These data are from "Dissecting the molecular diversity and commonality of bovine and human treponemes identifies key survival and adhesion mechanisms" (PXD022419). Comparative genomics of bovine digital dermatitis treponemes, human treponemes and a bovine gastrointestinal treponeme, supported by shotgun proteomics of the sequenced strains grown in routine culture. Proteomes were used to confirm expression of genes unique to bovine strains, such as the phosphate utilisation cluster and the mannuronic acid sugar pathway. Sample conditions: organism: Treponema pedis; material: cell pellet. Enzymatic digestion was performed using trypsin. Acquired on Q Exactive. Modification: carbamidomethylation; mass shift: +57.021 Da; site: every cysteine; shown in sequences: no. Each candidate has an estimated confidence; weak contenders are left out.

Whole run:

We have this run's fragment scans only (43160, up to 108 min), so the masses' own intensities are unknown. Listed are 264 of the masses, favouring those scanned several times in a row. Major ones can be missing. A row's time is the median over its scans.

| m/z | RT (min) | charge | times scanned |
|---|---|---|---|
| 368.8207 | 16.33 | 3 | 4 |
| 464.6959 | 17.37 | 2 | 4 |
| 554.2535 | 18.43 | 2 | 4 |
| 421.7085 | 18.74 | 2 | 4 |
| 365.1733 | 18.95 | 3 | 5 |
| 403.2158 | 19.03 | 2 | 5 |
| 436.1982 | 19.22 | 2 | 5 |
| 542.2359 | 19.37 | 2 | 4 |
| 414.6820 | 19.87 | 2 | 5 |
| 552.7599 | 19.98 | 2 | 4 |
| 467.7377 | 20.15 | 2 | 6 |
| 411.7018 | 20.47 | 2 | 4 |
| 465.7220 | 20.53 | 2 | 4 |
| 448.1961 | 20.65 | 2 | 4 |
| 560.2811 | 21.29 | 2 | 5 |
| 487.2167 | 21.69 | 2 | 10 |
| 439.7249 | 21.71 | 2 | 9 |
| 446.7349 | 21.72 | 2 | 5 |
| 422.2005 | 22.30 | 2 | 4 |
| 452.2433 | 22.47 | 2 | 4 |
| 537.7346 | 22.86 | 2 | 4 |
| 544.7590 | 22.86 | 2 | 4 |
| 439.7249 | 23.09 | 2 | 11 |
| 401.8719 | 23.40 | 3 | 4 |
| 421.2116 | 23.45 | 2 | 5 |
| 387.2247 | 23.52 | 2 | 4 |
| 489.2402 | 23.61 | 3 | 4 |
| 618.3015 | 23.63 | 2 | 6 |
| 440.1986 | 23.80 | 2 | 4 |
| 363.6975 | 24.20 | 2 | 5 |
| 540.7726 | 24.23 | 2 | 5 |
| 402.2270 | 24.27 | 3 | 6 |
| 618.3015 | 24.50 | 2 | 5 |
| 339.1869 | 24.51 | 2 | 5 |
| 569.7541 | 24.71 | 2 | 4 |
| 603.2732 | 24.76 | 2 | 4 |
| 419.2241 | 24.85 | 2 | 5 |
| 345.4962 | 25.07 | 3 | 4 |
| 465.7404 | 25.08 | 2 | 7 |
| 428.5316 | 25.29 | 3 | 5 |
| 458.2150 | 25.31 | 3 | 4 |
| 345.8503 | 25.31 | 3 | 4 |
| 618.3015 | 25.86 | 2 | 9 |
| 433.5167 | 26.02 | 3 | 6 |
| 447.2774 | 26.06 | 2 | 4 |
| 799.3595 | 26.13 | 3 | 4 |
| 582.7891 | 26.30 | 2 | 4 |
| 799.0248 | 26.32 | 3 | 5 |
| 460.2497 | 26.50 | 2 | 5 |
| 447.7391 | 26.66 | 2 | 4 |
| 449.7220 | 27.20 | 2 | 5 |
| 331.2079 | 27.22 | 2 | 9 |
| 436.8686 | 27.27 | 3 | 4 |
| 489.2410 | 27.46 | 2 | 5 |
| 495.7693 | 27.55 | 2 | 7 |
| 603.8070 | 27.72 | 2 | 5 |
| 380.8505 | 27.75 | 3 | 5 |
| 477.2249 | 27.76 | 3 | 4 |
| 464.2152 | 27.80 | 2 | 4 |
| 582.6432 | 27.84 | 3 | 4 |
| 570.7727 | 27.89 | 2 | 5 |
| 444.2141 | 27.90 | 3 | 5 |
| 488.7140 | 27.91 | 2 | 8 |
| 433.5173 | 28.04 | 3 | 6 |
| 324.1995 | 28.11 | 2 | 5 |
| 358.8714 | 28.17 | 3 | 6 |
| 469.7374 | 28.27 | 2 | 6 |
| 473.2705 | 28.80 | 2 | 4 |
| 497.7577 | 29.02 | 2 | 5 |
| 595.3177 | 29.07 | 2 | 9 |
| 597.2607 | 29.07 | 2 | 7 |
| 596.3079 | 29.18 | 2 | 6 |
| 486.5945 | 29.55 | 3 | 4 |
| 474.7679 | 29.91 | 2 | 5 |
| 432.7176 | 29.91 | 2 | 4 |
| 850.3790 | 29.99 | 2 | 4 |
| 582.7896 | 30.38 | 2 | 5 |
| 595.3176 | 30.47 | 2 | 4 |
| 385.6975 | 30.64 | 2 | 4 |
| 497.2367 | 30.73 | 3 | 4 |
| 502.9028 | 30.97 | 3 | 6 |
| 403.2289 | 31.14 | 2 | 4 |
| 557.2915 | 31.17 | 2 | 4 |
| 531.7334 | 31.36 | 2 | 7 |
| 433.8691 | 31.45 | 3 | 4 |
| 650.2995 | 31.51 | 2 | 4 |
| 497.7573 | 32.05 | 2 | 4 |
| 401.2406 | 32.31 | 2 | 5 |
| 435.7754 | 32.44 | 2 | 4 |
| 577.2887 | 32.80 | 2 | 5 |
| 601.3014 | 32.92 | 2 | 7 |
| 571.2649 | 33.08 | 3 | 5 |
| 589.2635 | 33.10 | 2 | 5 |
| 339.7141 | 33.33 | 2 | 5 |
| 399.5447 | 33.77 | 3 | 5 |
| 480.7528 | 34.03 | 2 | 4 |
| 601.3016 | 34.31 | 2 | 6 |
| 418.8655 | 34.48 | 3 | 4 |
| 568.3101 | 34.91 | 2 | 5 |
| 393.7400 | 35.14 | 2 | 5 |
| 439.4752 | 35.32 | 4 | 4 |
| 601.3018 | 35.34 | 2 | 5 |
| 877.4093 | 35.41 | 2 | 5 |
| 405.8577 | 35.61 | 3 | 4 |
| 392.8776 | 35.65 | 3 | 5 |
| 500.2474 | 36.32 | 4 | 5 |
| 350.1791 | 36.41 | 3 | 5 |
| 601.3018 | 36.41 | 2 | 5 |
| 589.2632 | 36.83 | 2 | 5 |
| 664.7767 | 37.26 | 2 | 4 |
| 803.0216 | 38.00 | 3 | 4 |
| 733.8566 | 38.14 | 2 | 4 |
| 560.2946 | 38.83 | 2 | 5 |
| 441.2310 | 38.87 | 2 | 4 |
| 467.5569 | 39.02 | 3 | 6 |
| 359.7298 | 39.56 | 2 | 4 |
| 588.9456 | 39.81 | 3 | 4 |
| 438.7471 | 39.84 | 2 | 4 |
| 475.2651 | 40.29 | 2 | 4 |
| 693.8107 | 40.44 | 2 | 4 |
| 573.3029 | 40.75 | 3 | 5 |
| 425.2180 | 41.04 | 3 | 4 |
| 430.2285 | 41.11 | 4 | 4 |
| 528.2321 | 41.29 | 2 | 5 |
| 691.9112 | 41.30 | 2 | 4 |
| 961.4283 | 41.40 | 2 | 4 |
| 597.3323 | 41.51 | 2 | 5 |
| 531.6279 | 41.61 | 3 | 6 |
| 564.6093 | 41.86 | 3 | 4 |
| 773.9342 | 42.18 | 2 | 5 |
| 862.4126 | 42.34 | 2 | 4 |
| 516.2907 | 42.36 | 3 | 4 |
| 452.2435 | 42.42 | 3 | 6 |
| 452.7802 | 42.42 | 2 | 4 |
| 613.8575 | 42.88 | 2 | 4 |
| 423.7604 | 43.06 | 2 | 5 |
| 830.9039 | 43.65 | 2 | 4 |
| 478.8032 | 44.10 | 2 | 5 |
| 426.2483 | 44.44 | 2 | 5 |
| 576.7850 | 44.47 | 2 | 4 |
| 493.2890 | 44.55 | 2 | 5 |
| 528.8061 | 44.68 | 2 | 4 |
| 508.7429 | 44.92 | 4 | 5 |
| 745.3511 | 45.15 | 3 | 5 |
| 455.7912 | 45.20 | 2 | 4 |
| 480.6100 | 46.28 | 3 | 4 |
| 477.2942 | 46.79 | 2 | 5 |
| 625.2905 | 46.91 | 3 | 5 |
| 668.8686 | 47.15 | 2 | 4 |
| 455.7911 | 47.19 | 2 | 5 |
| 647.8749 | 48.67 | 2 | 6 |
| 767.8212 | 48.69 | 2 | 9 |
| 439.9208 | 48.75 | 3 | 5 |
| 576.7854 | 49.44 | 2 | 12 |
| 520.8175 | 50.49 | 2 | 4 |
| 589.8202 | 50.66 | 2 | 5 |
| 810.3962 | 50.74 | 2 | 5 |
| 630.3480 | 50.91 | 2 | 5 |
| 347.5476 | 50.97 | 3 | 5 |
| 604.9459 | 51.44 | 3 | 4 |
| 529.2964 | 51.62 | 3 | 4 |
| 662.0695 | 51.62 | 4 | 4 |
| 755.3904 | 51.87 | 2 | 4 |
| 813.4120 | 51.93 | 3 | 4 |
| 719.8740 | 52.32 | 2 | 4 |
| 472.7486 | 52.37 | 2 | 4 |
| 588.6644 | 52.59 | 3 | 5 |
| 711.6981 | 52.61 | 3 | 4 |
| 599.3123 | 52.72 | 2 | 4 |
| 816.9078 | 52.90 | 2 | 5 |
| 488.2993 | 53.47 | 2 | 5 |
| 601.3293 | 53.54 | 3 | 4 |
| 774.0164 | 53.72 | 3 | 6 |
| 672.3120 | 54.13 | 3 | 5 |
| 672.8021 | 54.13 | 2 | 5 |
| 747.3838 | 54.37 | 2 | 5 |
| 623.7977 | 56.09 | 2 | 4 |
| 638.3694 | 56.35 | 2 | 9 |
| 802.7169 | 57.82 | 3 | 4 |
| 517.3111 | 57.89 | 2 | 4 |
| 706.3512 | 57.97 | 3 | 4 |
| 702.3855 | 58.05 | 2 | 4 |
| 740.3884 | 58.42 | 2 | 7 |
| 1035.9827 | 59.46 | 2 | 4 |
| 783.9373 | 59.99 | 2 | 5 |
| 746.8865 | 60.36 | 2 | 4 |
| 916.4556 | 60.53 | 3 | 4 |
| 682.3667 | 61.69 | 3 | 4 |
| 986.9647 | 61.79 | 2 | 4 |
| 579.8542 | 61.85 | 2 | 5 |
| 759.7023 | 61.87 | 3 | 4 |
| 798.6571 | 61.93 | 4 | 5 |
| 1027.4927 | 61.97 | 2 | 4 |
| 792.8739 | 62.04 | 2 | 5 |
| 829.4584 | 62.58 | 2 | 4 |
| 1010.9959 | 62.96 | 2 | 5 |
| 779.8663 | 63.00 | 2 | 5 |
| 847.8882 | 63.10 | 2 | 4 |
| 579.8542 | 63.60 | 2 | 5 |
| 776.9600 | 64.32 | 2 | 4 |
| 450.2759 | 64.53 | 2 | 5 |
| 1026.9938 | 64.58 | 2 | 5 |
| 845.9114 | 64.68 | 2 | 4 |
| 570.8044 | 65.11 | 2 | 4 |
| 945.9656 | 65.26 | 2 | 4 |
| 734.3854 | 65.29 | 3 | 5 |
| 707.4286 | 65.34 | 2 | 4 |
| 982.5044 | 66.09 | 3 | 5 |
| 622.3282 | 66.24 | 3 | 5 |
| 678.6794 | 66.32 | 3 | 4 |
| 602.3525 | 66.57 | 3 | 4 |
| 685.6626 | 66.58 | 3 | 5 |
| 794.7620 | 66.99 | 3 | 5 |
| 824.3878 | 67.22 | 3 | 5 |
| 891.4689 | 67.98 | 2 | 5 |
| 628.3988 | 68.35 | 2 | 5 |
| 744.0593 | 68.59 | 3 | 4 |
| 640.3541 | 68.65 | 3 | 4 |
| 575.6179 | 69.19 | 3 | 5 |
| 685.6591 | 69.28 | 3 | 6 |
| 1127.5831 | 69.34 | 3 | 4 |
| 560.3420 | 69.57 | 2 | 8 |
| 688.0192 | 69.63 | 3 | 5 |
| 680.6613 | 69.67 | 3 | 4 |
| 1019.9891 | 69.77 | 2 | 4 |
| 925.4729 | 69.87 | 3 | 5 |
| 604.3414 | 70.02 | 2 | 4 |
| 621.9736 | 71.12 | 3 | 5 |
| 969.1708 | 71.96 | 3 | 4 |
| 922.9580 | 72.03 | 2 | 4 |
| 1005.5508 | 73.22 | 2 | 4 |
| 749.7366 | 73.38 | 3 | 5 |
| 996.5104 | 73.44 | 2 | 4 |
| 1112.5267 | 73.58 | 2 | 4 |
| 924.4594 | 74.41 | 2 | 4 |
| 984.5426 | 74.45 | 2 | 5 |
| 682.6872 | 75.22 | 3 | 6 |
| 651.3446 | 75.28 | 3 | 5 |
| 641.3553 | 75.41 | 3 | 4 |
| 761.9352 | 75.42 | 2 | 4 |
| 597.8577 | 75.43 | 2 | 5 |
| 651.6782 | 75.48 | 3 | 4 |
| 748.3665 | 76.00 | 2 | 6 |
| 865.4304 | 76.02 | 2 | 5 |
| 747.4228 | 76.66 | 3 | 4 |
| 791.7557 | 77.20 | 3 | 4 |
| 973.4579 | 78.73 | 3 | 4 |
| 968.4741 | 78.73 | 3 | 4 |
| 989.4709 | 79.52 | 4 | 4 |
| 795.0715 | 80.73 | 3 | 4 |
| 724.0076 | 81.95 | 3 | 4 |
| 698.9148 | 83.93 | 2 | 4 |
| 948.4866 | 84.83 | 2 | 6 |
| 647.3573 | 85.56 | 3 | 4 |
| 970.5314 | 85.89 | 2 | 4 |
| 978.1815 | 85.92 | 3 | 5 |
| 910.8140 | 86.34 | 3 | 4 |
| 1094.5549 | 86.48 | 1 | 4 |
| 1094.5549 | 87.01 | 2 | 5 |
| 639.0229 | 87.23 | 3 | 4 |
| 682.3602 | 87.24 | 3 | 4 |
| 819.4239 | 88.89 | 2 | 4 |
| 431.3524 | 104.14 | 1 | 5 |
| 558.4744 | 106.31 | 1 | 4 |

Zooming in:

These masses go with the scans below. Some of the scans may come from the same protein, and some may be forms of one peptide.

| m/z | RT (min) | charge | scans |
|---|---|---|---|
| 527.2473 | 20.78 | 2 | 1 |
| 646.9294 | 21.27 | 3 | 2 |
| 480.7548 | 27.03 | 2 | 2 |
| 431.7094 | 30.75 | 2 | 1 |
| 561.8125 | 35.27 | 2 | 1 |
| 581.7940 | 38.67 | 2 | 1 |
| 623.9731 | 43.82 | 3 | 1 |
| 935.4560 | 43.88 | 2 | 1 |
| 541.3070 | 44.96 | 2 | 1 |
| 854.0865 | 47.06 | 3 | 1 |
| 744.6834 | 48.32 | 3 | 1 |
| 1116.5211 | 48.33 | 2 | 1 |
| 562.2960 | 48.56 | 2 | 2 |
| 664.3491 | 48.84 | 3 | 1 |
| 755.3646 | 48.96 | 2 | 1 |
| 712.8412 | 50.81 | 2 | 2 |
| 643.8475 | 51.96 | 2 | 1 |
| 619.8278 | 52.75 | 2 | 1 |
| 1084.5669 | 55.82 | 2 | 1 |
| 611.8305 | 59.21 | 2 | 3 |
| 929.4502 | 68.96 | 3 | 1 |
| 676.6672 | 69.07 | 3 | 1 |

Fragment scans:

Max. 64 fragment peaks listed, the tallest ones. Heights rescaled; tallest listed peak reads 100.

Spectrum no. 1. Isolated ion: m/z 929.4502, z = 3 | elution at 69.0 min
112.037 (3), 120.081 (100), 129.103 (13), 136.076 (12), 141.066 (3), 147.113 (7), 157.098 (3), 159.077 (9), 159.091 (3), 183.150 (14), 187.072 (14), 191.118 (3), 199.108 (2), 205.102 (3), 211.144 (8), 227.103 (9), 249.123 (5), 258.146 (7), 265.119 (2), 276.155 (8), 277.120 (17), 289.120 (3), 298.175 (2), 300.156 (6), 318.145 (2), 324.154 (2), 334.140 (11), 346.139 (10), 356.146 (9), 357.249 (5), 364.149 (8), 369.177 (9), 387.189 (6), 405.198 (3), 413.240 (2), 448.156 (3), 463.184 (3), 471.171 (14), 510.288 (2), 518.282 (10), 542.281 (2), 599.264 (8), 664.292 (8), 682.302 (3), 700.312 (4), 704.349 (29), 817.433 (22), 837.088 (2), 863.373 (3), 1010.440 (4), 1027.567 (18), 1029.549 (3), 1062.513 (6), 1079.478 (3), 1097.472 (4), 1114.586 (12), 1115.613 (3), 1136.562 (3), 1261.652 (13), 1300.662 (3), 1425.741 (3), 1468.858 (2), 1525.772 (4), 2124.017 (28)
Potential peptides:
1) DAFESLPEEDKTYFSPIIGELEEK [99%]
From: Lipoprotein (TPE_0614, S5ZSP2, Treponema pedis)
Peak assignments:
112.037 3 none
120.081 100 imm. F
129.103 13 y1-18
136.076 12 imm. Y
141.066 3 none
147.113 7 y1
157.098 3 none
159.077 9 a2
159.091 3 none
183.150 14 int LP-28
187.072 14 b2
191.118 3 none
199.108 2 int PE-28
205.102 3 none
211.144 8 int LP
227.103 9 int PE
249.123 5 int FE-28
258.146 7 y2-18
265.119 2 int TY
276.155 8 y2
277.120 17 int FE
289.120 3 none
298.175 2 int SLP
300.156 6 int IGE
318.145 2 none
324.154 2 none
334.140 11 b3
346.139 10 int FES-18
356.146 9 int PEE
357.249 5 none
364.149 8 int FES
369.177 9 none
387.189 6 y3-18
405.198 3 y3
413.240 2 int IIGE
448.156 3 none
463.184 3 b4
471.171 14 int PEED
510.288 2 none
518.282 10 y4
542.281 2 none
599.264 8 int PEEDK
664.292 8 none
682.302 3 none
700.312 4 int PEEDKT
704.349 29 y6
817.433 22 y7
837.088 2 none
863.373 3 none
1010.440 4 none
1027.567 18 y9
1029.549 3 none
1062.513 6 y18(2+)
1079.478 3 none
1097.472 4 none
1114.586 12 y10
1115.613 3 none
1136.562 3 none
1261.652 13 y11
1300.662 3 y22(2+)
1425.741 3 none
1468.858 2 none
1525.772 4 y13
2124.017 28 y18

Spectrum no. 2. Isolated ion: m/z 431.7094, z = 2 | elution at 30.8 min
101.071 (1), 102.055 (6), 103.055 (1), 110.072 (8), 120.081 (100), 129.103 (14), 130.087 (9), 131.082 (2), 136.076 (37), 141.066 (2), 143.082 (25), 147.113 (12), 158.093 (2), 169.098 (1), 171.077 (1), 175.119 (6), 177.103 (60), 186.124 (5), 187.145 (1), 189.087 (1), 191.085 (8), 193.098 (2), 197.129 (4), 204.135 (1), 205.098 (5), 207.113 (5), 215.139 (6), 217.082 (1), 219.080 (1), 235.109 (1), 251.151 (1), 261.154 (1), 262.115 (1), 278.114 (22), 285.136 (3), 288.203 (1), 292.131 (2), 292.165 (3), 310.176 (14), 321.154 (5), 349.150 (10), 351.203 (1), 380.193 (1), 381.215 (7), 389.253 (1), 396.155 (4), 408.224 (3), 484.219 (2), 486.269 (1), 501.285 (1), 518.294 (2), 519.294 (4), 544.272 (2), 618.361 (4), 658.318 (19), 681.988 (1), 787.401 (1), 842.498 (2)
Potential peptides:
1) GFGGYAYK [99%]
From: Lipoprotein (TPE_0614, S5ZSP2, Treponema pedis)
Peak assignments:
101.071 1 none
102.055 6 none
103.055 1 none
110.072 8 none
120.081 100 imm. F
129.103 14 y1-18
130.087 9 y1-17
131.082 2 none
136.076 37 imm. Y
141.066 2 none
143.082 25 none
147.113 12 y1
158.093 2 none
169.098 1 none
171.077 1 none
175.119 6 none
177.103 60 a2
186.124 5 none
187.145 1 none
189.087 1 none
191.085 8 none
193.098 2 none
197.129 4 none
204.135 1 none
205.098 5 b2
207.113 5 int YA-28
215.139 6 none
217.082 1 none
219.080 1 none
235.109 1 int YA
251.151 1 none
261.154 1 none
262.115 1 b3
278.114 22 int GGY
285.136 3 none
288.203 1 none
292.131 2 int GYA
292.165 3 y2-18
310.176 14 y2
321.154 5 y6-17(2+)
349.150 10 int GGYA
351.203 1 none
380.193 1 none
381.215 7 y3
389.253 1 none
396.155 4 none
408.224 3 none
484.219 2 none
486.269 1 none
501.285 1 none
518.294 2 none
519.294 4 none
544.272 2 y4
618.361 4 none
658.318 19 y6
681.988 1 none
787.401 1 none
842.498 2 none

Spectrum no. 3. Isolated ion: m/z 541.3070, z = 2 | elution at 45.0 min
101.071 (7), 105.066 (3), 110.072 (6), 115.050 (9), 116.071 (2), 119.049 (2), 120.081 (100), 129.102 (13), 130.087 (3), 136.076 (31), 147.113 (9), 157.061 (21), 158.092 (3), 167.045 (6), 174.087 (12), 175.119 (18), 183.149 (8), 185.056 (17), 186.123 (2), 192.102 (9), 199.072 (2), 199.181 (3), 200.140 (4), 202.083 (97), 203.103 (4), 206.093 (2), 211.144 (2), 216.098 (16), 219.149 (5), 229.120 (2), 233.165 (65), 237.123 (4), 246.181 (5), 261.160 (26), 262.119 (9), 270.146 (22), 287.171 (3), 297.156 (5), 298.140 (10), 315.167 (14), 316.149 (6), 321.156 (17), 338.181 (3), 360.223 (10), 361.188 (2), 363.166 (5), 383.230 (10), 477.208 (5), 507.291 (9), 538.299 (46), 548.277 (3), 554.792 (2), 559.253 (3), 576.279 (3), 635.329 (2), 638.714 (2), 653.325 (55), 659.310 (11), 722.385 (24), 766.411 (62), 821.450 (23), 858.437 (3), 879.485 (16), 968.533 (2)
Potential peptides:
1) LFVSQFNVK [99%]
From: Lipoprotein (TPE_0614, S5ZSP2, Treponema pedis)
Peak assignments:
101.071 7 imm. Q
105.066 3 none
110.072 6 none
115.050 9 none
116.071 2 none
119.049 2 none
120.081 100 imm. F
129.102 13 y1-18
130.087 3 y1-17
136.076 31 none
147.113 9 y1
157.061 21 none
158.092 3 none
167.045 6 none
174.087 12 none
175.119 18 none
183.149 8 none
185.056 17 none
186.123 2 none
192.102 9 none
199.072 2 none
199.181 3 none
200.140 4 none
202.083 97 none
203.103 4 none
206.093 2 none
211.144 2 none
216.098 16 none
219.149 5 none
229.120 2 none
233.165 65 a2
237.123 4 none
246.181 5 y2
261.160 26 b2
262.119 9 none
270.146 22 none
287.171 3 none
297.156 5 int VSQ-18
298.140 10 none
315.167 14 int VSQ
316.149 6 none
321.156 17 none
338.181 3 none
360.223 10 b3
361.188 2 int FNV
363.166 5 int SQF
383.230 10 none
477.208 5 int SQFN
507.291 9 y4
538.299 46 none
548.277 3 none
554.792 2 none
559.253 3 none
576.279 3 none
635.329 2 none
638.714 2 none
653.325 55 none
659.310 11 none
722.385 24 b6
766.411 62 none
821.450 23 y7
858.437 3 none
879.485 16 none
968.533 2 none

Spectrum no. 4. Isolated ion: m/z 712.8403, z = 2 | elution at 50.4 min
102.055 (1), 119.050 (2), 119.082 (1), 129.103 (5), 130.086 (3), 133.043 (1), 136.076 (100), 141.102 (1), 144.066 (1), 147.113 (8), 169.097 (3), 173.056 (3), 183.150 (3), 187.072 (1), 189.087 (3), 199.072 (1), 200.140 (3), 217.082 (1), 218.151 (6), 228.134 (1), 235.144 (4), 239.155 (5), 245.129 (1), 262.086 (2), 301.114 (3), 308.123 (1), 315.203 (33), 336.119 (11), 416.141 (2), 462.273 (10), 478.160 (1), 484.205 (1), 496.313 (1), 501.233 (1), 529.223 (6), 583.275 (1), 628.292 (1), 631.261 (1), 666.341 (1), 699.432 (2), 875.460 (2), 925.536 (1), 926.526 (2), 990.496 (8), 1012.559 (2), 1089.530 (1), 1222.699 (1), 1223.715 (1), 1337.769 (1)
Potential peptides:
1) DGYVDGENLFPAK [99%]
From: Lipoprotein (TPE_0614, S5ZSP2, Treponema pedis)
Peak assignments:
102.055 1 imm. E
119.050 2 none
119.082 1 none
129.103 5 y1-18
130.086 3 y1-17
133.043 1 none
136.076 100 imm. Y
141.102 1 int PA-28
144.066 1 none
147.113 8 y1
169.097 3 int PA
173.056 3 b2
183.150 3 none
187.072 1 int GE
189.087 3 none
199.072 1 none
200.140 3 y2-18
217.082 1 none
218.151 6 y2
228.134 1 int NL
235.144 4 none
239.155 5 none
245.129 1 int FP
262.086 2 none
301.114 3 int GEN
308.123 1 a3
315.203 33 y3
336.119 11 b3
416.141 2 int DGEN
462.273 10 y4
478.160 1 none
484.205 1 none
496.313 1 none
501.233 1 none
529.223 6 none
583.275 1 none
628.292 1 none
631.261 1 none
666.341 1 none
699.432 2 none
875.460 2 y8
925.536 1 none
926.526 2 none
990.496 8 y9
1012.559 2 none
1089.530 1 none
1222.699 1 none
1223.715 1 none
1337.769 1 none

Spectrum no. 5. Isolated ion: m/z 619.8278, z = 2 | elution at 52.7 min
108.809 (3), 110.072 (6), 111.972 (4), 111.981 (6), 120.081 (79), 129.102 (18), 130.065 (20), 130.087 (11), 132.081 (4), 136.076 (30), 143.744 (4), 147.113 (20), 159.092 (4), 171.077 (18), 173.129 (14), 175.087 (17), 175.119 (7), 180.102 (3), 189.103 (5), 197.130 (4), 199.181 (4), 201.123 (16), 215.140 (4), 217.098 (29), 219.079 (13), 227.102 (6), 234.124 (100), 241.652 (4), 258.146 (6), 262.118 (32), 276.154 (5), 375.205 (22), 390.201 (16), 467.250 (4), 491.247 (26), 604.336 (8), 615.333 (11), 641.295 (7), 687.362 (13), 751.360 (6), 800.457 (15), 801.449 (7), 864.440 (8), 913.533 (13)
Potential peptides:
1) NFLLM(ox)LTNEK [99%]
From: Lipoprotein (TPE_0614, S5ZSP2, Treponema pedis)
Peak assignments:
108.809 3 none
110.072 6 none
111.972 4 none
111.981 6 none
120.081 79 imm. F
129.102 18 y1-18
130.065 20 none
130.087 11 y1-17
132.081 4 none
136.076 30 none
143.744 4 none
147.113 20 y1
159.092 4 none
171.077 18 none
173.129 14 none
175.087 17 none
175.119 7 none
180.102 3 none
189.103 5 none
197.130 4 int LT-18
199.181 4 none
201.123 16 none
215.140 4 int LT
217.098 29 none
219.079 13 none
227.102 6 none
234.124 100 a2
241.652 4 none
258.146 6 y2-18
262.118 32 b2
276.154 5 y2
375.205 22 b3
390.201 16 y3
467.250 4 none
491.247 26 y4
604.336 8 y5
615.333 11 none
641.295 7 none
687.362 13 none
751.360 6 y6
800.457 15 y7-64
801.449 7 none
864.440 8 y7
913.533 13 y8-64

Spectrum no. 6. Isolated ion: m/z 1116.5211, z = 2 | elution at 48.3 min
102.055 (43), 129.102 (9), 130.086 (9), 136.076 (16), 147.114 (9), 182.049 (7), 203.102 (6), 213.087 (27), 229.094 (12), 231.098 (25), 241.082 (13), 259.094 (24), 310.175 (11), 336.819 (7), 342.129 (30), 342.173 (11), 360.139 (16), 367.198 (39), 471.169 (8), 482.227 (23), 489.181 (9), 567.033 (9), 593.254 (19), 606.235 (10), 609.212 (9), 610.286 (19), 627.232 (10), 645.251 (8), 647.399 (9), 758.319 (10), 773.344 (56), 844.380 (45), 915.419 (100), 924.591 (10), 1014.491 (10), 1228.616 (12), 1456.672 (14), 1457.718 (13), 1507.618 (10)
Potential peptides:
1) ETEESSINNITVAAYQDGYK [99%]
From: Lipoprotein (TPE_0614, S5ZSP2, Treponema pedis)
Peak assignments:
102.055 43 a1
129.102 9 y1-18
130.086 9 y1-17
136.076 16 imm. Y
147.114 9 y1
182.049 7 none
203.102 6 a2
213.087 27 b2-18
229.094 12 int NN
231.098 25 b2
241.082 13 int EE-18
259.094 24 int EE
310.175 11 y2
336.819 7 none
342.129 30 b3-18
342.173 11 none
360.139 16 b3
367.198 39 y3
471.169 8 b4-18
482.227 23 y4
489.181 9 b4
567.033 9 none
593.254 19 y5-17
606.235 10 none
609.212 9 none
610.286 19 y5
627.232 10 none
645.251 8 none
647.399 9 none
758.319 10 b7-18
773.344 56 y6
844.380 45 y7
915.419 100 y8
924.591 10 none
1014.491 10 y9
1228.616 12 y11
1456.672 14 none
1457.718 13 none
1507.618 10 none

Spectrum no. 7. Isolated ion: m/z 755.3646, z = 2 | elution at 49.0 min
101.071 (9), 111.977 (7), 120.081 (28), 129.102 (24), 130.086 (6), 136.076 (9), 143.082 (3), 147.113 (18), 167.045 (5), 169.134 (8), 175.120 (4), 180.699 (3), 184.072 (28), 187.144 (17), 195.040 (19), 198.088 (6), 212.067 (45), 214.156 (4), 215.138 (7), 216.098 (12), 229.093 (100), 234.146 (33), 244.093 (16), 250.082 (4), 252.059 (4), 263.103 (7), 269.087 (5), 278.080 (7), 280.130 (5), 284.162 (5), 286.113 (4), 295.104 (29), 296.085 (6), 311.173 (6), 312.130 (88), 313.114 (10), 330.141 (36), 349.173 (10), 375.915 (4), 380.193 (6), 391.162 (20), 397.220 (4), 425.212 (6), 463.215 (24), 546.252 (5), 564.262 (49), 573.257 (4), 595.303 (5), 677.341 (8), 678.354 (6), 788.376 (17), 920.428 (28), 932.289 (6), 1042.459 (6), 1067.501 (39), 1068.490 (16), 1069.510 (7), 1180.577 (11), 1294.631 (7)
Potential peptides:
1) NNTIFDQLTNDSK [99%]
From: Lipoprotein (TPE_0614, S5ZSP2, Treponema pedis)
Peak assignments:
101.071 9 imm. Q
111.977 7 none
120.081 28 imm. F
129.102 24 y1-18
130.086 6 y1-17
136.076 9 none
143.082 3 none
147.113 18 y1
167.045 5 none
169.134 8 none
175.120 4 none
180.699 3 none
184.072 28 none
187.144 17 int TI-28
195.040 19 none
198.088 6 int NT-18
212.067 45 b2-17
214.156 4 none
215.138 7 int TI
216.098 12 int NT
229.093 100 b2
234.146 33 y2
244.093 16 int DQ
250.082 4 none
252.059 4 none
263.103 7 int FD
269.087 5 none
278.080 7 none
280.130 5 none
284.162 5 none
286.113 4 none
295.104 29 none
296.085 6 none
311.173 6 none
312.130 88 b3-18
313.114 10 b3-17
330.141 36 b3
349.173 10 y3
375.915 4 none
380.193 6 none
391.162 20 int FDQ
397.220 4 none
425.212 6 b4-18
463.215 24 y4
546.252 5 y5-18
564.262 49 y5
573.257 4 none
595.303 5 none
677.341 8 y6
678.354 6 none
788.376 17 y7-17
920.428 28 y8
932.289 6 none
1042.459 6 none
1067.501 39 y9
1068.490 16 none
1069.510 7 none
1180.577 11 y10
1294.631 7 none

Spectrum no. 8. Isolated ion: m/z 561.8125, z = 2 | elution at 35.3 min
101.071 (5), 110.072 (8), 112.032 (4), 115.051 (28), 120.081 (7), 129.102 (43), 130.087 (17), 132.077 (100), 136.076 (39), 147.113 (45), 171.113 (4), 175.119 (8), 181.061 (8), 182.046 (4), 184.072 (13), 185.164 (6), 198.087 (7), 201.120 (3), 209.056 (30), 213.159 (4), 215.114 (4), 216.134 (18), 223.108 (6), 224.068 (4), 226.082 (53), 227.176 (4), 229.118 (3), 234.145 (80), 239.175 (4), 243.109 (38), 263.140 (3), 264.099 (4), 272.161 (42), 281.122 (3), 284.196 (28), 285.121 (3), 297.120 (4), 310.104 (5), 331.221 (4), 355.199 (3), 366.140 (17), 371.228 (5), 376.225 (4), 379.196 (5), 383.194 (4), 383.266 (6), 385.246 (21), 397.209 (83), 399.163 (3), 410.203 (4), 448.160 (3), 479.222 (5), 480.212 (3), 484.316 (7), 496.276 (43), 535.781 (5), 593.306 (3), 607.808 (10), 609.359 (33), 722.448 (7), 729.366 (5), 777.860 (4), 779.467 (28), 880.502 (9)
Potential peptides:
1) NQTGLLVYSK [99%]
From: Lipoprotein (TPE_0614, S5ZSP2, Treponema pedis)
Peak assignments:
101.071 5 imm. Q
110.072 8 none
112.032 4 none
115.051 28 none
120.081 7 none
129.102 43 y1-18
130.087 17 y1-17
132.077 100 none
136.076 39 imm. Y
147.113 45 y1
171.113 4 int GL
175.119 8 none
181.061 8 none
182.046 4 none
184.072 13 none
185.164 6 int LV-28
198.087 7 none
201.120 3 none
209.056 30 none
213.159 4 int LV
215.114 4 a2
216.134 18 y2-18
223.108 6 none
224.068 4 none
226.082 53 b2-17
227.176 4 int LL
229.118 3 none
234.145 80 y2
239.175 4 none
243.109 38 b2
263.140 3 int VY
264.099 4 none
272.161 42 int TGL
281.122 3 none
284.196 28 int GLL
285.121 3 none
297.120 4 none
310.104 5 none
331.221 4 none
355.199 3 none
366.140 17 none
371.228 5 none
376.225 4 int LVY
379.196 5 y3-18
383.194 4 none
383.266 6 int GLLV
385.246 21 int TGLL
397.209 83 y3
399.163 3 none
410.203 4 none
448.160 3 none
479.222 5 none
480.212 3 none
484.316 7 none
496.276 43 y4
535.781 5 none
593.306 3 none
607.808 10 none
609.359 33 y5
722.448 7 y6
729.366 5 none
777.860 4 none
779.467 28 y7
880.502 9 none

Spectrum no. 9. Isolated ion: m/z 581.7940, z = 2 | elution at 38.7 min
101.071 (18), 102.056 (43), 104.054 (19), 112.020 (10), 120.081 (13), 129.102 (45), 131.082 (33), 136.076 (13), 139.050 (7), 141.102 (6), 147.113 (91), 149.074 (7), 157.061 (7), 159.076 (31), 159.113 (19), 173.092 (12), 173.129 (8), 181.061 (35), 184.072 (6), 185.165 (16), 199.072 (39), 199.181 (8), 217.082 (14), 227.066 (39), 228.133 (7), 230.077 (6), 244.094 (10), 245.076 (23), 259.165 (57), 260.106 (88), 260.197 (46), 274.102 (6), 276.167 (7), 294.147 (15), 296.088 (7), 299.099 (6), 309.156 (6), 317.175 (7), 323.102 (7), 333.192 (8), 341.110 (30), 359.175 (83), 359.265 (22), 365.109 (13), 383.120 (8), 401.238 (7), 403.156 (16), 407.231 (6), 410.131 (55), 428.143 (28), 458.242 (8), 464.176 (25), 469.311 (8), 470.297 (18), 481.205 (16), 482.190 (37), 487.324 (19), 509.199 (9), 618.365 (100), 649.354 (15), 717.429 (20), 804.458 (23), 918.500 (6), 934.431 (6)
Potential peptides:
1) EDNSVMQVIK [99%]
From: Lipoprotein (TPE_0614, S5ZSP2, Treponema pedis)
Peak assignments:
101.071 18 imm. Q
102.056 43 a1
104.054 19 imm. M
112.020 10 none
120.081 13 none
129.102 45 y1-18
131.082 33 none
136.076 13 none
139.050 7 none
141.102 6 none
147.113 91 y1
149.074 7 none
157.061 7 none
159.076 31 none
159.113 19 none
173.092 12 none
173.129 8 none
181.061 35 none
184.072 6 none
185.165 16 none
199.072 39 none
199.181 8 none
217.082 14 a2
227.066 39 b2-18
228.133 7 none
230.077 6 none
244.094 10 none
245.076 23 b2
259.165 57 none
260.106 88 none
260.197 46 y2
274.102 6 none
276.167 7 none
294.147 15 none
296.088 7 none
299.099 6 none
309.156 6 none
317.175 7 none
323.102 7 none
333.192 8 none
341.110 30 b3-18
359.175 83 int VMQ
359.265 22 y3
365.109 13 none
383.120 8 none
401.238 7 none
403.156 16 none
407.231 6 none
410.131 55 none
428.143 28 b4-18
458.242 8 int VMQV
464.176 25 none
469.311 8 y4-18
470.297 18 y4-17
481.205 16 none
482.190 37 none
487.324 19 y4
509.199 9 none
618.365 100 y5
649.354 15 none
717.429 20 y6
804.458 23 y7
918.500 6 y8
934.431 6 none

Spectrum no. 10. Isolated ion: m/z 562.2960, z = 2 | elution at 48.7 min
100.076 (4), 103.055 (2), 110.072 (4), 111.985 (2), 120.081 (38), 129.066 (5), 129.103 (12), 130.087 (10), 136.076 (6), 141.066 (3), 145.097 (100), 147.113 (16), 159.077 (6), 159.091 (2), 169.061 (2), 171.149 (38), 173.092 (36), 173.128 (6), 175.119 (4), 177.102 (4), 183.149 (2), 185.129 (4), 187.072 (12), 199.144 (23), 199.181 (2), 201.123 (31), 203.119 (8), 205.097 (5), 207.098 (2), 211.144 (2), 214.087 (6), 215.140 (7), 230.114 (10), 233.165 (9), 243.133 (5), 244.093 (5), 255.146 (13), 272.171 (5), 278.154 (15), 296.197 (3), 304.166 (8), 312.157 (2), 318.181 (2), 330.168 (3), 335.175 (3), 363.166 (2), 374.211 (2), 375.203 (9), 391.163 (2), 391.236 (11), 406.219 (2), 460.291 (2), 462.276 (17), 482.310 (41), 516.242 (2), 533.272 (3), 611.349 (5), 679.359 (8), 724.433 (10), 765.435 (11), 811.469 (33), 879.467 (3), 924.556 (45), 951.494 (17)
Potential peptides:
1) TAGEGFVALMK [99%]
From: Lipoprotein (TPE_0614, S5ZSP2, Treponema pedis)
Peak assignments:
100.076 4 none
103.055 2 none
110.072 4 none
111.985 2 none
120.081 38 imm. F
129.066 5 none
129.103 12 y1-18
130.087 10 y1-17
136.076 6 none
141.066 3 none
145.097 100 a2
147.113 16 y1
159.077 6 none
159.091 2 none
169.061 2 none
171.149 38 none
173.092 36 b2
173.128 6 none
175.119 4 none
177.102 4 none
183.149 2 none
185.129 4 none
187.072 12 none
199.144 23 none
199.181 2 none
201.123 31 none
203.119 8 none
205.097 5 none
207.098 2 none
211.144 2 none
214.087 6 none
215.140 7 none
230.114 10 b3
233.165 9 none
243.133 5 none
244.093 5 int GEG
255.146 13 none
272.171 5 none
278.154 15 y2
296.197 3 none
304.166 8 int GFV
312.157 2 none
318.181 2 int FVA
330.168 3 none
335.175 3 none
363.166 2 none
374.211 2 y3-17
375.203 9 int GFVA
391.163 2 int GEGF
391.236 11 y3
406.219 2 none
460.291 2 none
462.276 17 y4
482.310 41 none
516.242 2 none
533.272 3 none
611.349 5 none
679.359 8 none
724.433 10 none
765.435 11 y7
811.469 33 none
879.467 3 none
924.556 45 none
951.494 17 y9
Looks chimeric with: VVLSIEPLPR, charge 2, m/z 561.85; its peaks: y1 175.119, b2 199.144, y2 272.171, y4 482.310, y5 611.349, y6 724.433, y7 811.469, y8 924.556

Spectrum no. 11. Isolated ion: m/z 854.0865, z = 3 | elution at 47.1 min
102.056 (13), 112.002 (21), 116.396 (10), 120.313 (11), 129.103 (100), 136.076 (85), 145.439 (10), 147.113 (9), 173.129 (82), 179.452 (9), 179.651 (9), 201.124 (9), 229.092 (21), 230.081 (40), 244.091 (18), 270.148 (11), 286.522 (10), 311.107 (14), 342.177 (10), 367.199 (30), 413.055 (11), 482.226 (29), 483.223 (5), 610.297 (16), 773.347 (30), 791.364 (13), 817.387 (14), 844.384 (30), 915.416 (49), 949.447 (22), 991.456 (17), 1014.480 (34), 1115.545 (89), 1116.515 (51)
Compared with scan 6, this peptide measures about 328.21 Da heavier. Shared peaks include that scan's y1, y3, y4, y6, y7, y8 and y9. Shifted by that mass: scan 6's b4 to 817.387 (b7 here).
Potential peptides:
1) SIKETEESSINNITVAAYQDGYK [99%]
From: Lipoprotein (TPE_0614, S5ZSP2, Treponema pedis)
Peak assignments:
102.056 13 imm. E
112.002 21 none
116.396 10 none
120.313 11 none
129.103 100 y1-18
136.076 85 imm. Y
145.439 10 none
147.113 9 y1
173.129 82 a2
179.452 9 none
179.651 9 none
201.124 9 b2
229.092 21 int NN
230.081 40 none
244.091 18 int QD
270.148 11 none
286.522 10 none
311.107 14 none
342.177 10 int INN
367.199 30 y3
413.055 11 none
482.226 29 y4
483.223 5 none
610.297 16 none
773.347 30 y6
791.364 13 none
817.387 14 b7
844.384 30 y7
915.416 49 y8
949.447 22 none
991.456 17 b9
1014.480 34 y9
1115.545 89 y10
1116.515 51 y20(2+)

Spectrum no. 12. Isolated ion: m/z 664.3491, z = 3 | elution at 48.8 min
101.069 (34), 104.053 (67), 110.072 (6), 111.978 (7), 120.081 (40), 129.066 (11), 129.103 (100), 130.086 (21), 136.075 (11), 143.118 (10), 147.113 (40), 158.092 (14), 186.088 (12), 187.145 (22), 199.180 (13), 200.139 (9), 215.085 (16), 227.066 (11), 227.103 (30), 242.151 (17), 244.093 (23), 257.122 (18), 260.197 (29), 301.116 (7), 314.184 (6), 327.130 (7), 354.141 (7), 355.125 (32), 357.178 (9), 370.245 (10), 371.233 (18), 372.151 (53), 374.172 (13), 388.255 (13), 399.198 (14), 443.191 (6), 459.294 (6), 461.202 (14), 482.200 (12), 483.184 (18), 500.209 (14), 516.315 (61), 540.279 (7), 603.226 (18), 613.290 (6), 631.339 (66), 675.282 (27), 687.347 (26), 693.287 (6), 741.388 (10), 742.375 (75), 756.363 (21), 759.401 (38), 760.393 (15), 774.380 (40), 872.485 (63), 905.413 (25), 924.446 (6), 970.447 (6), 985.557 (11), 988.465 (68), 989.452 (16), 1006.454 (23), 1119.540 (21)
Potential peptides:
1) NAKPEFSMTLIQDGAQIK [99%]
From: Lipoprotein (TPE_0614, S5ZSP2, Treponema pedis)
Peak assignments:
101.069 34 none
104.053 67 imm. M
110.072 6 none
111.978 7 none
120.081 40 imm. F
129.066 11 int GA
129.103 100 y1-18
130.086 21 y1-17
136.075 11 none
143.118 10 none
147.113 40 y1
158.092 14 a2
186.088 12 b2
187.145 22 none
199.180 13 none
200.139 9 int AK
215.085 16 none
227.066 11 none
227.103 30 int PE
242.151 17 int IQ
244.093 23 int QD
257.122 18 none
260.197 29 y2
301.116 7 int QDG
314.184 6 b3
327.130 7 none
354.141 7 none
355.125 32 none
357.178 9 int IQD
370.245 10 y3-18
371.233 18 y3-17
372.151 53 int QDGA
374.172 13 int PEF
388.255 13 y3
399.198 14 none
443.191 6 none
459.294 6 y4
461.202 14 int PEFS
482.200 12 none
483.184 18 none
500.209 14 none
516.315 61 y5
540.279 7 b5
603.226 18 none
613.290 6 none
631.339 66 y6
675.282 27 none
687.347 26 b6
693.287 6 none
741.388 10 y7-18
742.375 75 y7-17
756.363 21 b7-18
759.401 38 y7
760.393 15 none
774.380 40 b7
872.485 63 y8
905.413 25 b8
924.446 6 none
970.447 6 none
985.557 11 none
988.465 68 b9-18
989.452 16 none
1006.454 23 none
1119.540 21 none

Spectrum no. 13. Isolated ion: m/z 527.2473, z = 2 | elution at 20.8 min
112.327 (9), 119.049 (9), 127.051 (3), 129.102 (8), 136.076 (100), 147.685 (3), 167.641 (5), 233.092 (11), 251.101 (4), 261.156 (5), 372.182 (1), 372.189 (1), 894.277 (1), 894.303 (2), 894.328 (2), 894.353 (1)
Potential peptides: no confident match

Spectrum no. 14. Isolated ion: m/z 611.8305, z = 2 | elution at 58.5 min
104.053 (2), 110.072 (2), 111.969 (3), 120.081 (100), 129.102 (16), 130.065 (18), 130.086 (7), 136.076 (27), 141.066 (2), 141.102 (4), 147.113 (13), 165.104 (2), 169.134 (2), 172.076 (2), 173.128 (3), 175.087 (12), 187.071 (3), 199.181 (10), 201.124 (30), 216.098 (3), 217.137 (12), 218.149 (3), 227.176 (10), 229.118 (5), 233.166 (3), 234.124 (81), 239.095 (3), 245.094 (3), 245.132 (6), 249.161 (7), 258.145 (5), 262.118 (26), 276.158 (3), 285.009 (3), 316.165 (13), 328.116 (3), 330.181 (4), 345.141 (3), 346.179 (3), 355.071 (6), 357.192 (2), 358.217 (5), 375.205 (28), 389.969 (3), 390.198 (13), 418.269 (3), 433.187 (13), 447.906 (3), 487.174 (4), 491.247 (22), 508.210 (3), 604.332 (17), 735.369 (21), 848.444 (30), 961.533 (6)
Relative to scan 5, this peptide measures about 15.99 Da lighter. The peaks in common include that scan's b2, b3, y1, y2, y3, y4 and y5. Shifted by that mass: that scan's y6 to 735.369, y7 to 848.444.
Potential peptides:
1) NFLLMLTNEK [99%]
From: Lipoprotein (TPE_0614, S5ZSP2, Treponema pedis)
Peak assignments:
104.053 2 imm. M
110.072 2 none
111.969 3 none
120.081 100 imm. F
129.102 16 y1-18
130.065 18 none
130.086 7 y1-17
136.076 27 none
141.066 2 none
141.102 4 none
147.113 13 y1
165.104 2 none
169.134 2 none
172.076 2 none
173.128 3 none
175.087 12 none
187.071 3 none
199.181 10 int LL-28
201.124 30 none
216.098 3 int TN
217.137 12 int LM-28
218.149 3 none
227.176 10 int LL
229.118 5 none
233.166 3 none
234.124 81 a2
239.095 3 none
245.094 3 b2-17
245.132 6 int LM
249.161 7 none
258.145 5 y2-18
262.118 26 b2
276.158 3 y2
285.009 3 none
316.165 13 none
328.116 3 none
330.181 4 none
345.141 3 int TNE
346.179 3 int MLT
355.071 6 none
357.192 2 b3-18
358.217 5 int LLM
375.205 28 b3
389.969 3 none
390.198 13 y3
418.269 3 none
433.187 13 none
447.906 3 none
487.174 4 none
491.247 22 y4
508.210 3 none
604.332 17 y5
735.369 21 y6
848.444 30 y7
961.533 6 y8

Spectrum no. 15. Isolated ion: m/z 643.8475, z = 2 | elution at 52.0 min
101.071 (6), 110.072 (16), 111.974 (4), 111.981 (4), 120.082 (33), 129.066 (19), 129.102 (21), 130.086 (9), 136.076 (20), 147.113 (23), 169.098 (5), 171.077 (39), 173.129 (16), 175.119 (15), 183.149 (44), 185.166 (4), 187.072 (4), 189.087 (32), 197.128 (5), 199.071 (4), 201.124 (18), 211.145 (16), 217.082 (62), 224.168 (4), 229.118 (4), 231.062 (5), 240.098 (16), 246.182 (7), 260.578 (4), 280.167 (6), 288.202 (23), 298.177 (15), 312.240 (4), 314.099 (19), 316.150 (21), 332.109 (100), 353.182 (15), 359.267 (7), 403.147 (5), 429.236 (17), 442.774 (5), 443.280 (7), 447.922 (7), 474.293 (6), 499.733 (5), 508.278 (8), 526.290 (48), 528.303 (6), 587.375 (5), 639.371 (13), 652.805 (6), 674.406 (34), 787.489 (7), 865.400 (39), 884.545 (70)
Potential peptides:
1) TDDAPISLDLVK [99%]
From: Lipoprotein (TPE_0614, S5ZSP2, Treponema pedis)
Peak assignments:
101.071 6 none
110.072 16 none
111.974 4 none
111.981 4 none
120.082 33 none
129.066 19 none
129.102 21 y1-18
130.086 9 y1-17
136.076 20 none
147.113 23 y1
169.098 5 int AP
171.077 39 none
173.129 16 int IS-28
175.119 15 none
183.149 44 int PI-28
185.166 4 none
187.072 4 int DA
189.087 32 a2
197.128 5 none
199.071 4 b2-18
201.124 18 int IS
211.145 16 int PI
217.082 62 b2
224.168 4 none
229.118 4 int LD
231.062 5 int DD
240.098 16 none
246.182 7 y2
260.578 4 none
280.167 6 int PIS-18
288.202 23 none
298.177 15 int PIS
312.240 4 none
314.099 19 b3-18
316.150 21 int SLD
332.109 100 b3
353.182 15 none
359.267 7 y3
403.147 5 b4
429.236 17 int ISLD
442.774 5 y8(2+)
443.280 7 none
447.922 7 none
474.293 6 y4
499.733 5 none
508.278 8 none
526.290 48 int PISLD
528.303 6 none
587.375 5 y5
639.371 13 int PISLDL
652.805 6 none
674.406 34 y6
787.489 7 y7
865.400 39 none
884.545 70 y8

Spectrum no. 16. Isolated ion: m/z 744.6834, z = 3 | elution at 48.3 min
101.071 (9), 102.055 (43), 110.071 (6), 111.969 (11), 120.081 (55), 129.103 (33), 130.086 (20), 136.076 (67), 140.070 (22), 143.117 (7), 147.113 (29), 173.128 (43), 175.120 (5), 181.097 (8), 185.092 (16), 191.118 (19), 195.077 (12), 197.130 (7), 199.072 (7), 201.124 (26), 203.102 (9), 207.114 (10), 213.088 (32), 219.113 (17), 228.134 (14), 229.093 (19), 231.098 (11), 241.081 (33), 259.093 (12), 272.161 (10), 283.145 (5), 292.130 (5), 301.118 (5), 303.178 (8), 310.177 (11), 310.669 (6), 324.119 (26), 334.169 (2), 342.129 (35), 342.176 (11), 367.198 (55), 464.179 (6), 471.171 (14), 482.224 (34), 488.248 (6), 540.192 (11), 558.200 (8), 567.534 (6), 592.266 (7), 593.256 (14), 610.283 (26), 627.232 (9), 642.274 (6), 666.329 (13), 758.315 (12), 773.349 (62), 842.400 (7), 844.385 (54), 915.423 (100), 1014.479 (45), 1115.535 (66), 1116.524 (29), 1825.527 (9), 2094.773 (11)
Same neutral mass as scan 6, at another charge and at about the same time. Recurring here: scan 6's y2, y3, y4, y5, y6, y7, y8 and y9.
Potential peptides:
1) ETEESSINNITVAAYQDGYK [99%]
From: Lipoprotein (TPE_0614, S5ZSP2, Treponema pedis)
Peak assignments:
101.071 9 imm. Q
102.055 43 a1
110.071 6 none
111.969 11 none
120.081 55 none
129.103 33 y1-18
130.086 20 y1-17
136.076 67 imm. Y
140.070 22 none
143.117 7 none
147.113 29 y1
173.128 43 int SI-28
175.120 5 none
181.097 8 none
185.092 16 none
191.118 19 none
195.077 12 none
197.130 7 none
199.072 7 none
201.124 26 int SI
203.102 9 a2
207.114 10 none
213.088 32 b2-18
219.113 17 none
228.134 14 int IN
229.093 19 int NN
231.098 11 b2
241.081 33 int EE-18
259.093 12 int EE
272.161 10 int TVA
283.145 5 none
292.130 5 int YQ
301.118 5 none
303.178 8 none
310.177 11 y2
310.669 6 none
324.119 26 none
334.169 2 none
342.129 35 b3-18
342.176 11 int INN
367.198 55 y3
464.179 6 int YQDG
471.171 14 b4-18
482.224 34 y4
488.248 6 none
540.192 11 none
558.200 8 b5-18
567.534 6 none
592.266 7 y5-18
593.256 14 y5-17
610.283 26 y5
627.232 9 none
642.274 6 none
666.329 13 none
758.315 12 b7-18
773.349 62 y6
842.400 7 none
844.385 54 y7
915.423 100 y8
1014.479 45 y9
1115.535 66 y10
1116.524 29 prec(2+)
1825.527 9 none
2094.773 11 none

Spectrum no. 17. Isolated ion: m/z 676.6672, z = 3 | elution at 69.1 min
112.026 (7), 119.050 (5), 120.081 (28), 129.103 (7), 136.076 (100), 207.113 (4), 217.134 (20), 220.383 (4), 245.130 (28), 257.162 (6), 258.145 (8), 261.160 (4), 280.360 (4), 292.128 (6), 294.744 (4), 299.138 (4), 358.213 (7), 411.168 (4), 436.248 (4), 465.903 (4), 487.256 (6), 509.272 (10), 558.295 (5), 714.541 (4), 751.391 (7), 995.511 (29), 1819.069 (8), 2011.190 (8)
Potential peptides: not identified

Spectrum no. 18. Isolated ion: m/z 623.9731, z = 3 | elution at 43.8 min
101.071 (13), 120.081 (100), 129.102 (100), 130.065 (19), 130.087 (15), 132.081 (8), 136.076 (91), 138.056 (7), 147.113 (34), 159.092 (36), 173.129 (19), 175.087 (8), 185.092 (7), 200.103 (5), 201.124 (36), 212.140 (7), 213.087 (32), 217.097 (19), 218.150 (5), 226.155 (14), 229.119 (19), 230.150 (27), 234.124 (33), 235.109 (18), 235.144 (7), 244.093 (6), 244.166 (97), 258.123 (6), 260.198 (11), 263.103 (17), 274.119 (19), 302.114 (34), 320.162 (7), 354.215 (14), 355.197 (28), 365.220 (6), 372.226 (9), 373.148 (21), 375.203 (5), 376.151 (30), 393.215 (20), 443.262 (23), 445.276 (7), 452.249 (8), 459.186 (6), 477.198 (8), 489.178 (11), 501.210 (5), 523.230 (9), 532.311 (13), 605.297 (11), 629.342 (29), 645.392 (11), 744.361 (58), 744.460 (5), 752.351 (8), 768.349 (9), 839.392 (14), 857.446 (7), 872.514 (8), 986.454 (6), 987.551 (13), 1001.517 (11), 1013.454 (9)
Potential peptides:
1) TKYPDYTGSIDWAQPK [99%]
From: Lipoprotein (TPE_0614, S5ZSP2, Treponema pedis)
Peak assignments:
101.071 13 imm. Q
120.081 100 none
129.102 100 y1-18
130.065 19 none
130.087 15 y1-17
132.081 8 none
136.076 91 imm. Y
138.056 7 none
147.113 34 y1
159.092 36 imm. W
173.129 19 int SI-28
175.087 8 none
185.092 7 int PD-28
200.103 5 int AQ
201.124 36 int SI
212.140 7 b2-18
213.087 32 int PD
217.097 19 none
218.150 5 none
226.155 14 y2-18
229.119 19 int ID
230.150 27 b2
234.124 33 none
235.109 18 none
235.144 7 none
244.093 6 none
244.166 97 y2
258.123 6 int WA
260.198 11 none
263.103 17 none
274.119 19 int DW-28
302.114 34 int DW
320.162 7 none
354.215 14 y3-18
355.197 28 y3-17
365.220 6 a3
372.226 9 y3
373.148 21 none
375.203 5 b3-18
376.151 30 int YPD
393.215 20 b3
443.262 23 y4
445.276 7 none
452.249 8 none
459.186 6 none
477.198 8 int PDYT
489.178 11 none
501.210 5 int DWAQ
523.230 9 none
532.311 13 none
605.297 11 b5
629.342 29 y5
645.392 11 none
744.361 58 y6
744.460 5 none
752.351 8 none
768.349 9 b6
839.392 14 none
857.446 7 y7
872.514 8 none
986.454 6 none
987.551 13 none
1001.517 11 y9
1013.454 9 b9

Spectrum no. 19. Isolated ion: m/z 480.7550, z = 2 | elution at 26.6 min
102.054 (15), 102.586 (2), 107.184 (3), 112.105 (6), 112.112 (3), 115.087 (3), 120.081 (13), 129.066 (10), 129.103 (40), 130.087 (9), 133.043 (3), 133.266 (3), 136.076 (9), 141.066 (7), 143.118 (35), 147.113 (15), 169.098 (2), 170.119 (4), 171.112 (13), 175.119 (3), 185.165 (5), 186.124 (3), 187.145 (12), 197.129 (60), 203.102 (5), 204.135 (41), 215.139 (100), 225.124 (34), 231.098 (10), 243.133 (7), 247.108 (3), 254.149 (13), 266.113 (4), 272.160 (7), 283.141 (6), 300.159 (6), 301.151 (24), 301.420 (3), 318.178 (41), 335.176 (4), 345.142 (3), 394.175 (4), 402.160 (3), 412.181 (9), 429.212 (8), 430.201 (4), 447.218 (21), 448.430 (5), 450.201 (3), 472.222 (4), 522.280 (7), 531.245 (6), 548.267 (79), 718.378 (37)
Potential peptides:
1) ELGLTENGK [99%]
From: Lipoprotein (TPE_0614, S5ZSP2, Treponema pedis)
Peak assignments:
102.054 15 a1
102.586 2 none
107.184 3 none
112.105 6 none
112.112 3 none
115.087 3 none
120.081 13 none
129.066 10 none
129.103 40 y1-18
130.087 9 y1-17
133.043 3 none
133.266 3 none
136.076 9 none
141.066 7 none
143.118 35 int LG-28
147.113 15 y1
169.098 2 none
170.119 4 none
171.112 13 int LG
175.119 3 none
185.165 5 none
186.124 3 y2-18
187.145 12 none
197.129 60 none
203.102 5 int TE-28
204.135 41 y2
215.139 100 a2
225.124 34 b2-18
231.098 10 int TE
243.133 7 b2
247.108 3 none
254.149 13 none
266.113 4 none
272.160 7 a3
283.141 6 none
300.159 6 b3
301.151 24 y3-17
301.420 3 none
318.178 41 y3
335.176 4 none
345.142 3 int TEN
394.175 4 none
402.160 3 int TENG
412.181 9 none
429.212 8 y4-18
430.201 4 y4-17
447.218 21 y4
448.430 5 none
450.201 3 none
472.222 4 none
522.280 7 none
531.245 6 y5-17
548.267 79 y5
718.378 37 y7

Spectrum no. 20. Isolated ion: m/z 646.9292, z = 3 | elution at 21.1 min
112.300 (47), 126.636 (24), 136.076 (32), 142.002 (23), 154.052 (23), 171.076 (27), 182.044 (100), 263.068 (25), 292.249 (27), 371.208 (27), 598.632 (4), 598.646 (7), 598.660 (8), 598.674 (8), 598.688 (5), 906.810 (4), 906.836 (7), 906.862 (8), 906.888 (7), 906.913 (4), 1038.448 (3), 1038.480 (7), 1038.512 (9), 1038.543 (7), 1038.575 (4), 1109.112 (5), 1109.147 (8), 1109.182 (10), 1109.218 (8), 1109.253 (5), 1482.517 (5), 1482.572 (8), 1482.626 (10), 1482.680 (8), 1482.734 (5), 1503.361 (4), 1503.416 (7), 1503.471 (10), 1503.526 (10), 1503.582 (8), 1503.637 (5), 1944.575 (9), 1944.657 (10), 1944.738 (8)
Potential peptides:
1) DM(ox)GGYCSNPNVNQDHSK [30%]
From: Lipoprotein (TPE_0614, S5ZSP2, Treponema pedis), if the peptide is right
Peak assignments:
112.300 47 none
126.636 24 none
136.076 32 imm. Y
142.002 23 none
154.052 23 none
171.076 27 none
182.044 100 none
263.068 25 b2
292.249 27 none
371.208 27 y3
598.632 4 none
598.646 7 none
598.660 8 none
598.674 8 none
598.688 5 none
906.810 4 none
906.836 7 none
906.862 8 none
906.888 7 none
906.913 4 none
1038.448 3 none
1038.480 7 none
1038.512 9 y9
1038.543 7 none
1038.575 4 none
1109.112 5 none
1109.147 8 none
1109.182 10 none
1109.218 8 none
1109.253 5 none
1482.517 5 none
1482.572 8 none
1482.626 10 none
1482.680 8 none
1482.734 5 none
1503.361 4 none
1503.416 7 none
1503.471 10 none
1503.526 10 none
1503.582 8 none
1503.637 5 none
1944.575 9 none
1944.657 10 none
1944.738 8 none

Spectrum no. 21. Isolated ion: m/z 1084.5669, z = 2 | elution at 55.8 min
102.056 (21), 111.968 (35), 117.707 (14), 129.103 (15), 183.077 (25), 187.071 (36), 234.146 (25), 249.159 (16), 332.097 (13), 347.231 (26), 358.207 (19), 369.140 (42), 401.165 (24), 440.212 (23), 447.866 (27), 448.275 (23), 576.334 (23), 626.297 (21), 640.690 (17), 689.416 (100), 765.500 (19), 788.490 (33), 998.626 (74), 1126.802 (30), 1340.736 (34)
Potential peptides:
1) EAEGVDINGNGNPLVLQTLSK [90%]
From: Lipoprotein (TPE_0614, S5ZSP2, Treponema pedis)
Peak assignments:
102.056 21 a1
111.968 35 none
117.707 14 none
129.103 15 y1-18
183.077 25 b2-18
187.071 36 int EG
234.146 25 y2
249.159 16 none
332.097 13 none
347.231 26 y3
358.207 19 none
369.140 42 b4-18
401.165 24 int EGVD
440.212 23 none
447.866 27 none
448.275 23 y4
576.334 23 y5
626.297 21 none
640.690 17 none
689.416 100 y6
765.500 19 none
788.490 33 y7
998.626 74 y9
1126.802 30 none
1340.736 34 y13

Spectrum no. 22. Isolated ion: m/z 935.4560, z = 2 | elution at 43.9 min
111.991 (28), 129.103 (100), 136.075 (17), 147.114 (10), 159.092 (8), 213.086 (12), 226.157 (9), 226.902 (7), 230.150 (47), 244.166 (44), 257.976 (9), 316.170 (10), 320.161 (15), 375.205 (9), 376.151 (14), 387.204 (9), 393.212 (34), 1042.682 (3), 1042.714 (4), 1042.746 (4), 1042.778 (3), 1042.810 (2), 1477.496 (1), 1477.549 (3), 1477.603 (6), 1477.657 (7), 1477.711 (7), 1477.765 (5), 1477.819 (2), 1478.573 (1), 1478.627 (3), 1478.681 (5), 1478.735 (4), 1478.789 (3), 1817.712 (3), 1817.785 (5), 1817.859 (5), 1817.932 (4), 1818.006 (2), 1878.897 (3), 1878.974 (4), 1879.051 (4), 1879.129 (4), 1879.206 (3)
The same neutral mass as scan 18, at another charge and at about the same time. The peaks in common include that scan's b2, b3, y1 and y2.
Potential peptides:
1) TKYPDYTGSIDWAQPK [90%]
From: Lipoprotein (TPE_0614, S5ZSP2, Treponema pedis)
Peak assignments:
111.991 28 none
129.103 100 y1-18
136.075 17 imm. Y
147.114 10 y1
159.092 8 imm. W
213.086 12 none
226.157 9 y2-18
226.902 7 none
230.150 47 b2
244.166 44 y2
257.976 9 none
316.170 10 none
320.161 15 none
375.205 9 b3-18
376.151 14 int YPD
387.204 9 none
393.212 34 b3
1042.682 3 none
1042.714 4 none
1042.746 4 none
1042.778 3 none
1042.810 2 none
1477.496 1 none
1477.549 3 none
1477.603 6 none
1477.657 7 none
1477.711 7 y13
1477.765 5 none
1477.819 2 none
1478.573 1 none
1478.627 3 none
1478.681 5 none
1478.735 4 none
1478.789 3 none
1817.712 3 none
1817.785 5 none
1817.859 5 none
1817.932 4 none
1818.006 2 none
1878.897 3 none
1878.974 4 none
1879.051 4 none
1879.129 4 none
1879.206 3 none

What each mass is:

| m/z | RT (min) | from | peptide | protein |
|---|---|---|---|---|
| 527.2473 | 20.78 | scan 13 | unlabelled | - |
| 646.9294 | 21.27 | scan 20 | DM(ox)GGYCSNPNVNQDHSK (only a guess) | Lipoprotein (S5ZSP2), if the peptide is right |
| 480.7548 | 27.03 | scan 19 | ELGLTENGK | Lipoprotein (S5ZSP2) |
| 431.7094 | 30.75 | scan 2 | GFGGYAYK | Lipoprotein (S5ZSP2) |
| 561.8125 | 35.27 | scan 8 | NQTGLLVYSK | Lipoprotein (S5ZSP2) |
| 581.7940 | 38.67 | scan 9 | EDNSVMQVIK | Lipoprotein (S5ZSP2) |
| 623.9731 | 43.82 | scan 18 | TKYPDYTGSIDWAQPK | Lipoprotein (S5ZSP2) |
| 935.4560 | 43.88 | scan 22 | TKYPDYTGSIDWAQPK | Lipoprotein (S5ZSP2) |
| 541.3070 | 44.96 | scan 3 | LFVSQFNVK | Lipoprotein (S5ZSP2) |
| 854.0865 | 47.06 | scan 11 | SIKETEESSINNITVAAYQDGYK | Lipoprotein (S5ZSP2) |
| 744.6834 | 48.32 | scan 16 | ETEESSINNITVAAYQDGYK | Lipoprotein (S5ZSP2) |
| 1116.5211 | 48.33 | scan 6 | ETEESSINNITVAAYQDGYK | Lipoprotein (S5ZSP2) |
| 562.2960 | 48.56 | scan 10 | TAGEGFVALMK | Lipoprotein (S5ZSP2) |
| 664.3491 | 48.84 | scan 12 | NAKPEFSMTLIQDGAQIK | Lipoprotein (S5ZSP2) |
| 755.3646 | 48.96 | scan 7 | NNTIFDQLTNDSK | Lipoprotein (S5ZSP2) |
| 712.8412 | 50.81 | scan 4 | DGYVDGENLFPAK | Lipoprotein (S5ZSP2) |
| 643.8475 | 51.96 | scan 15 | TDDAPISLDLVK | Lipoprotein (S5ZSP2) |
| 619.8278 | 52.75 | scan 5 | NFLLM(ox)LTNEK | Lipoprotein (S5ZSP2) |
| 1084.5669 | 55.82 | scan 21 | EAEGVDINGNGNPLVLQTLSK | Lipoprotein (S5ZSP2) |
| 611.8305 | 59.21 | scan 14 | NFLLMLTNEK | Lipoprotein (S5ZSP2) |
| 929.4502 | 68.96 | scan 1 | DAFESLPEEDKTYFSPIIGELEEK | Lipoprotein (S5ZSP2) |
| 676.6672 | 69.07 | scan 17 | unlabelled | - |

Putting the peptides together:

- Scans 1, 2, 3, 4, 5, 6, 7, 8, 9, 10, 11, 12, 14, 15, 16, 18, 19, 21 and 22: 16 peptides of Lipoprotein (TPE_0614, S5ZSP2, Treponema pedis). These scans cover residues 27-36, 70-127, 146-166, 205-214, 221-244, 247-255, 263-283, 288-297, 300-330 and 382-394 of its 434 residues. Scan 20 may belong here too.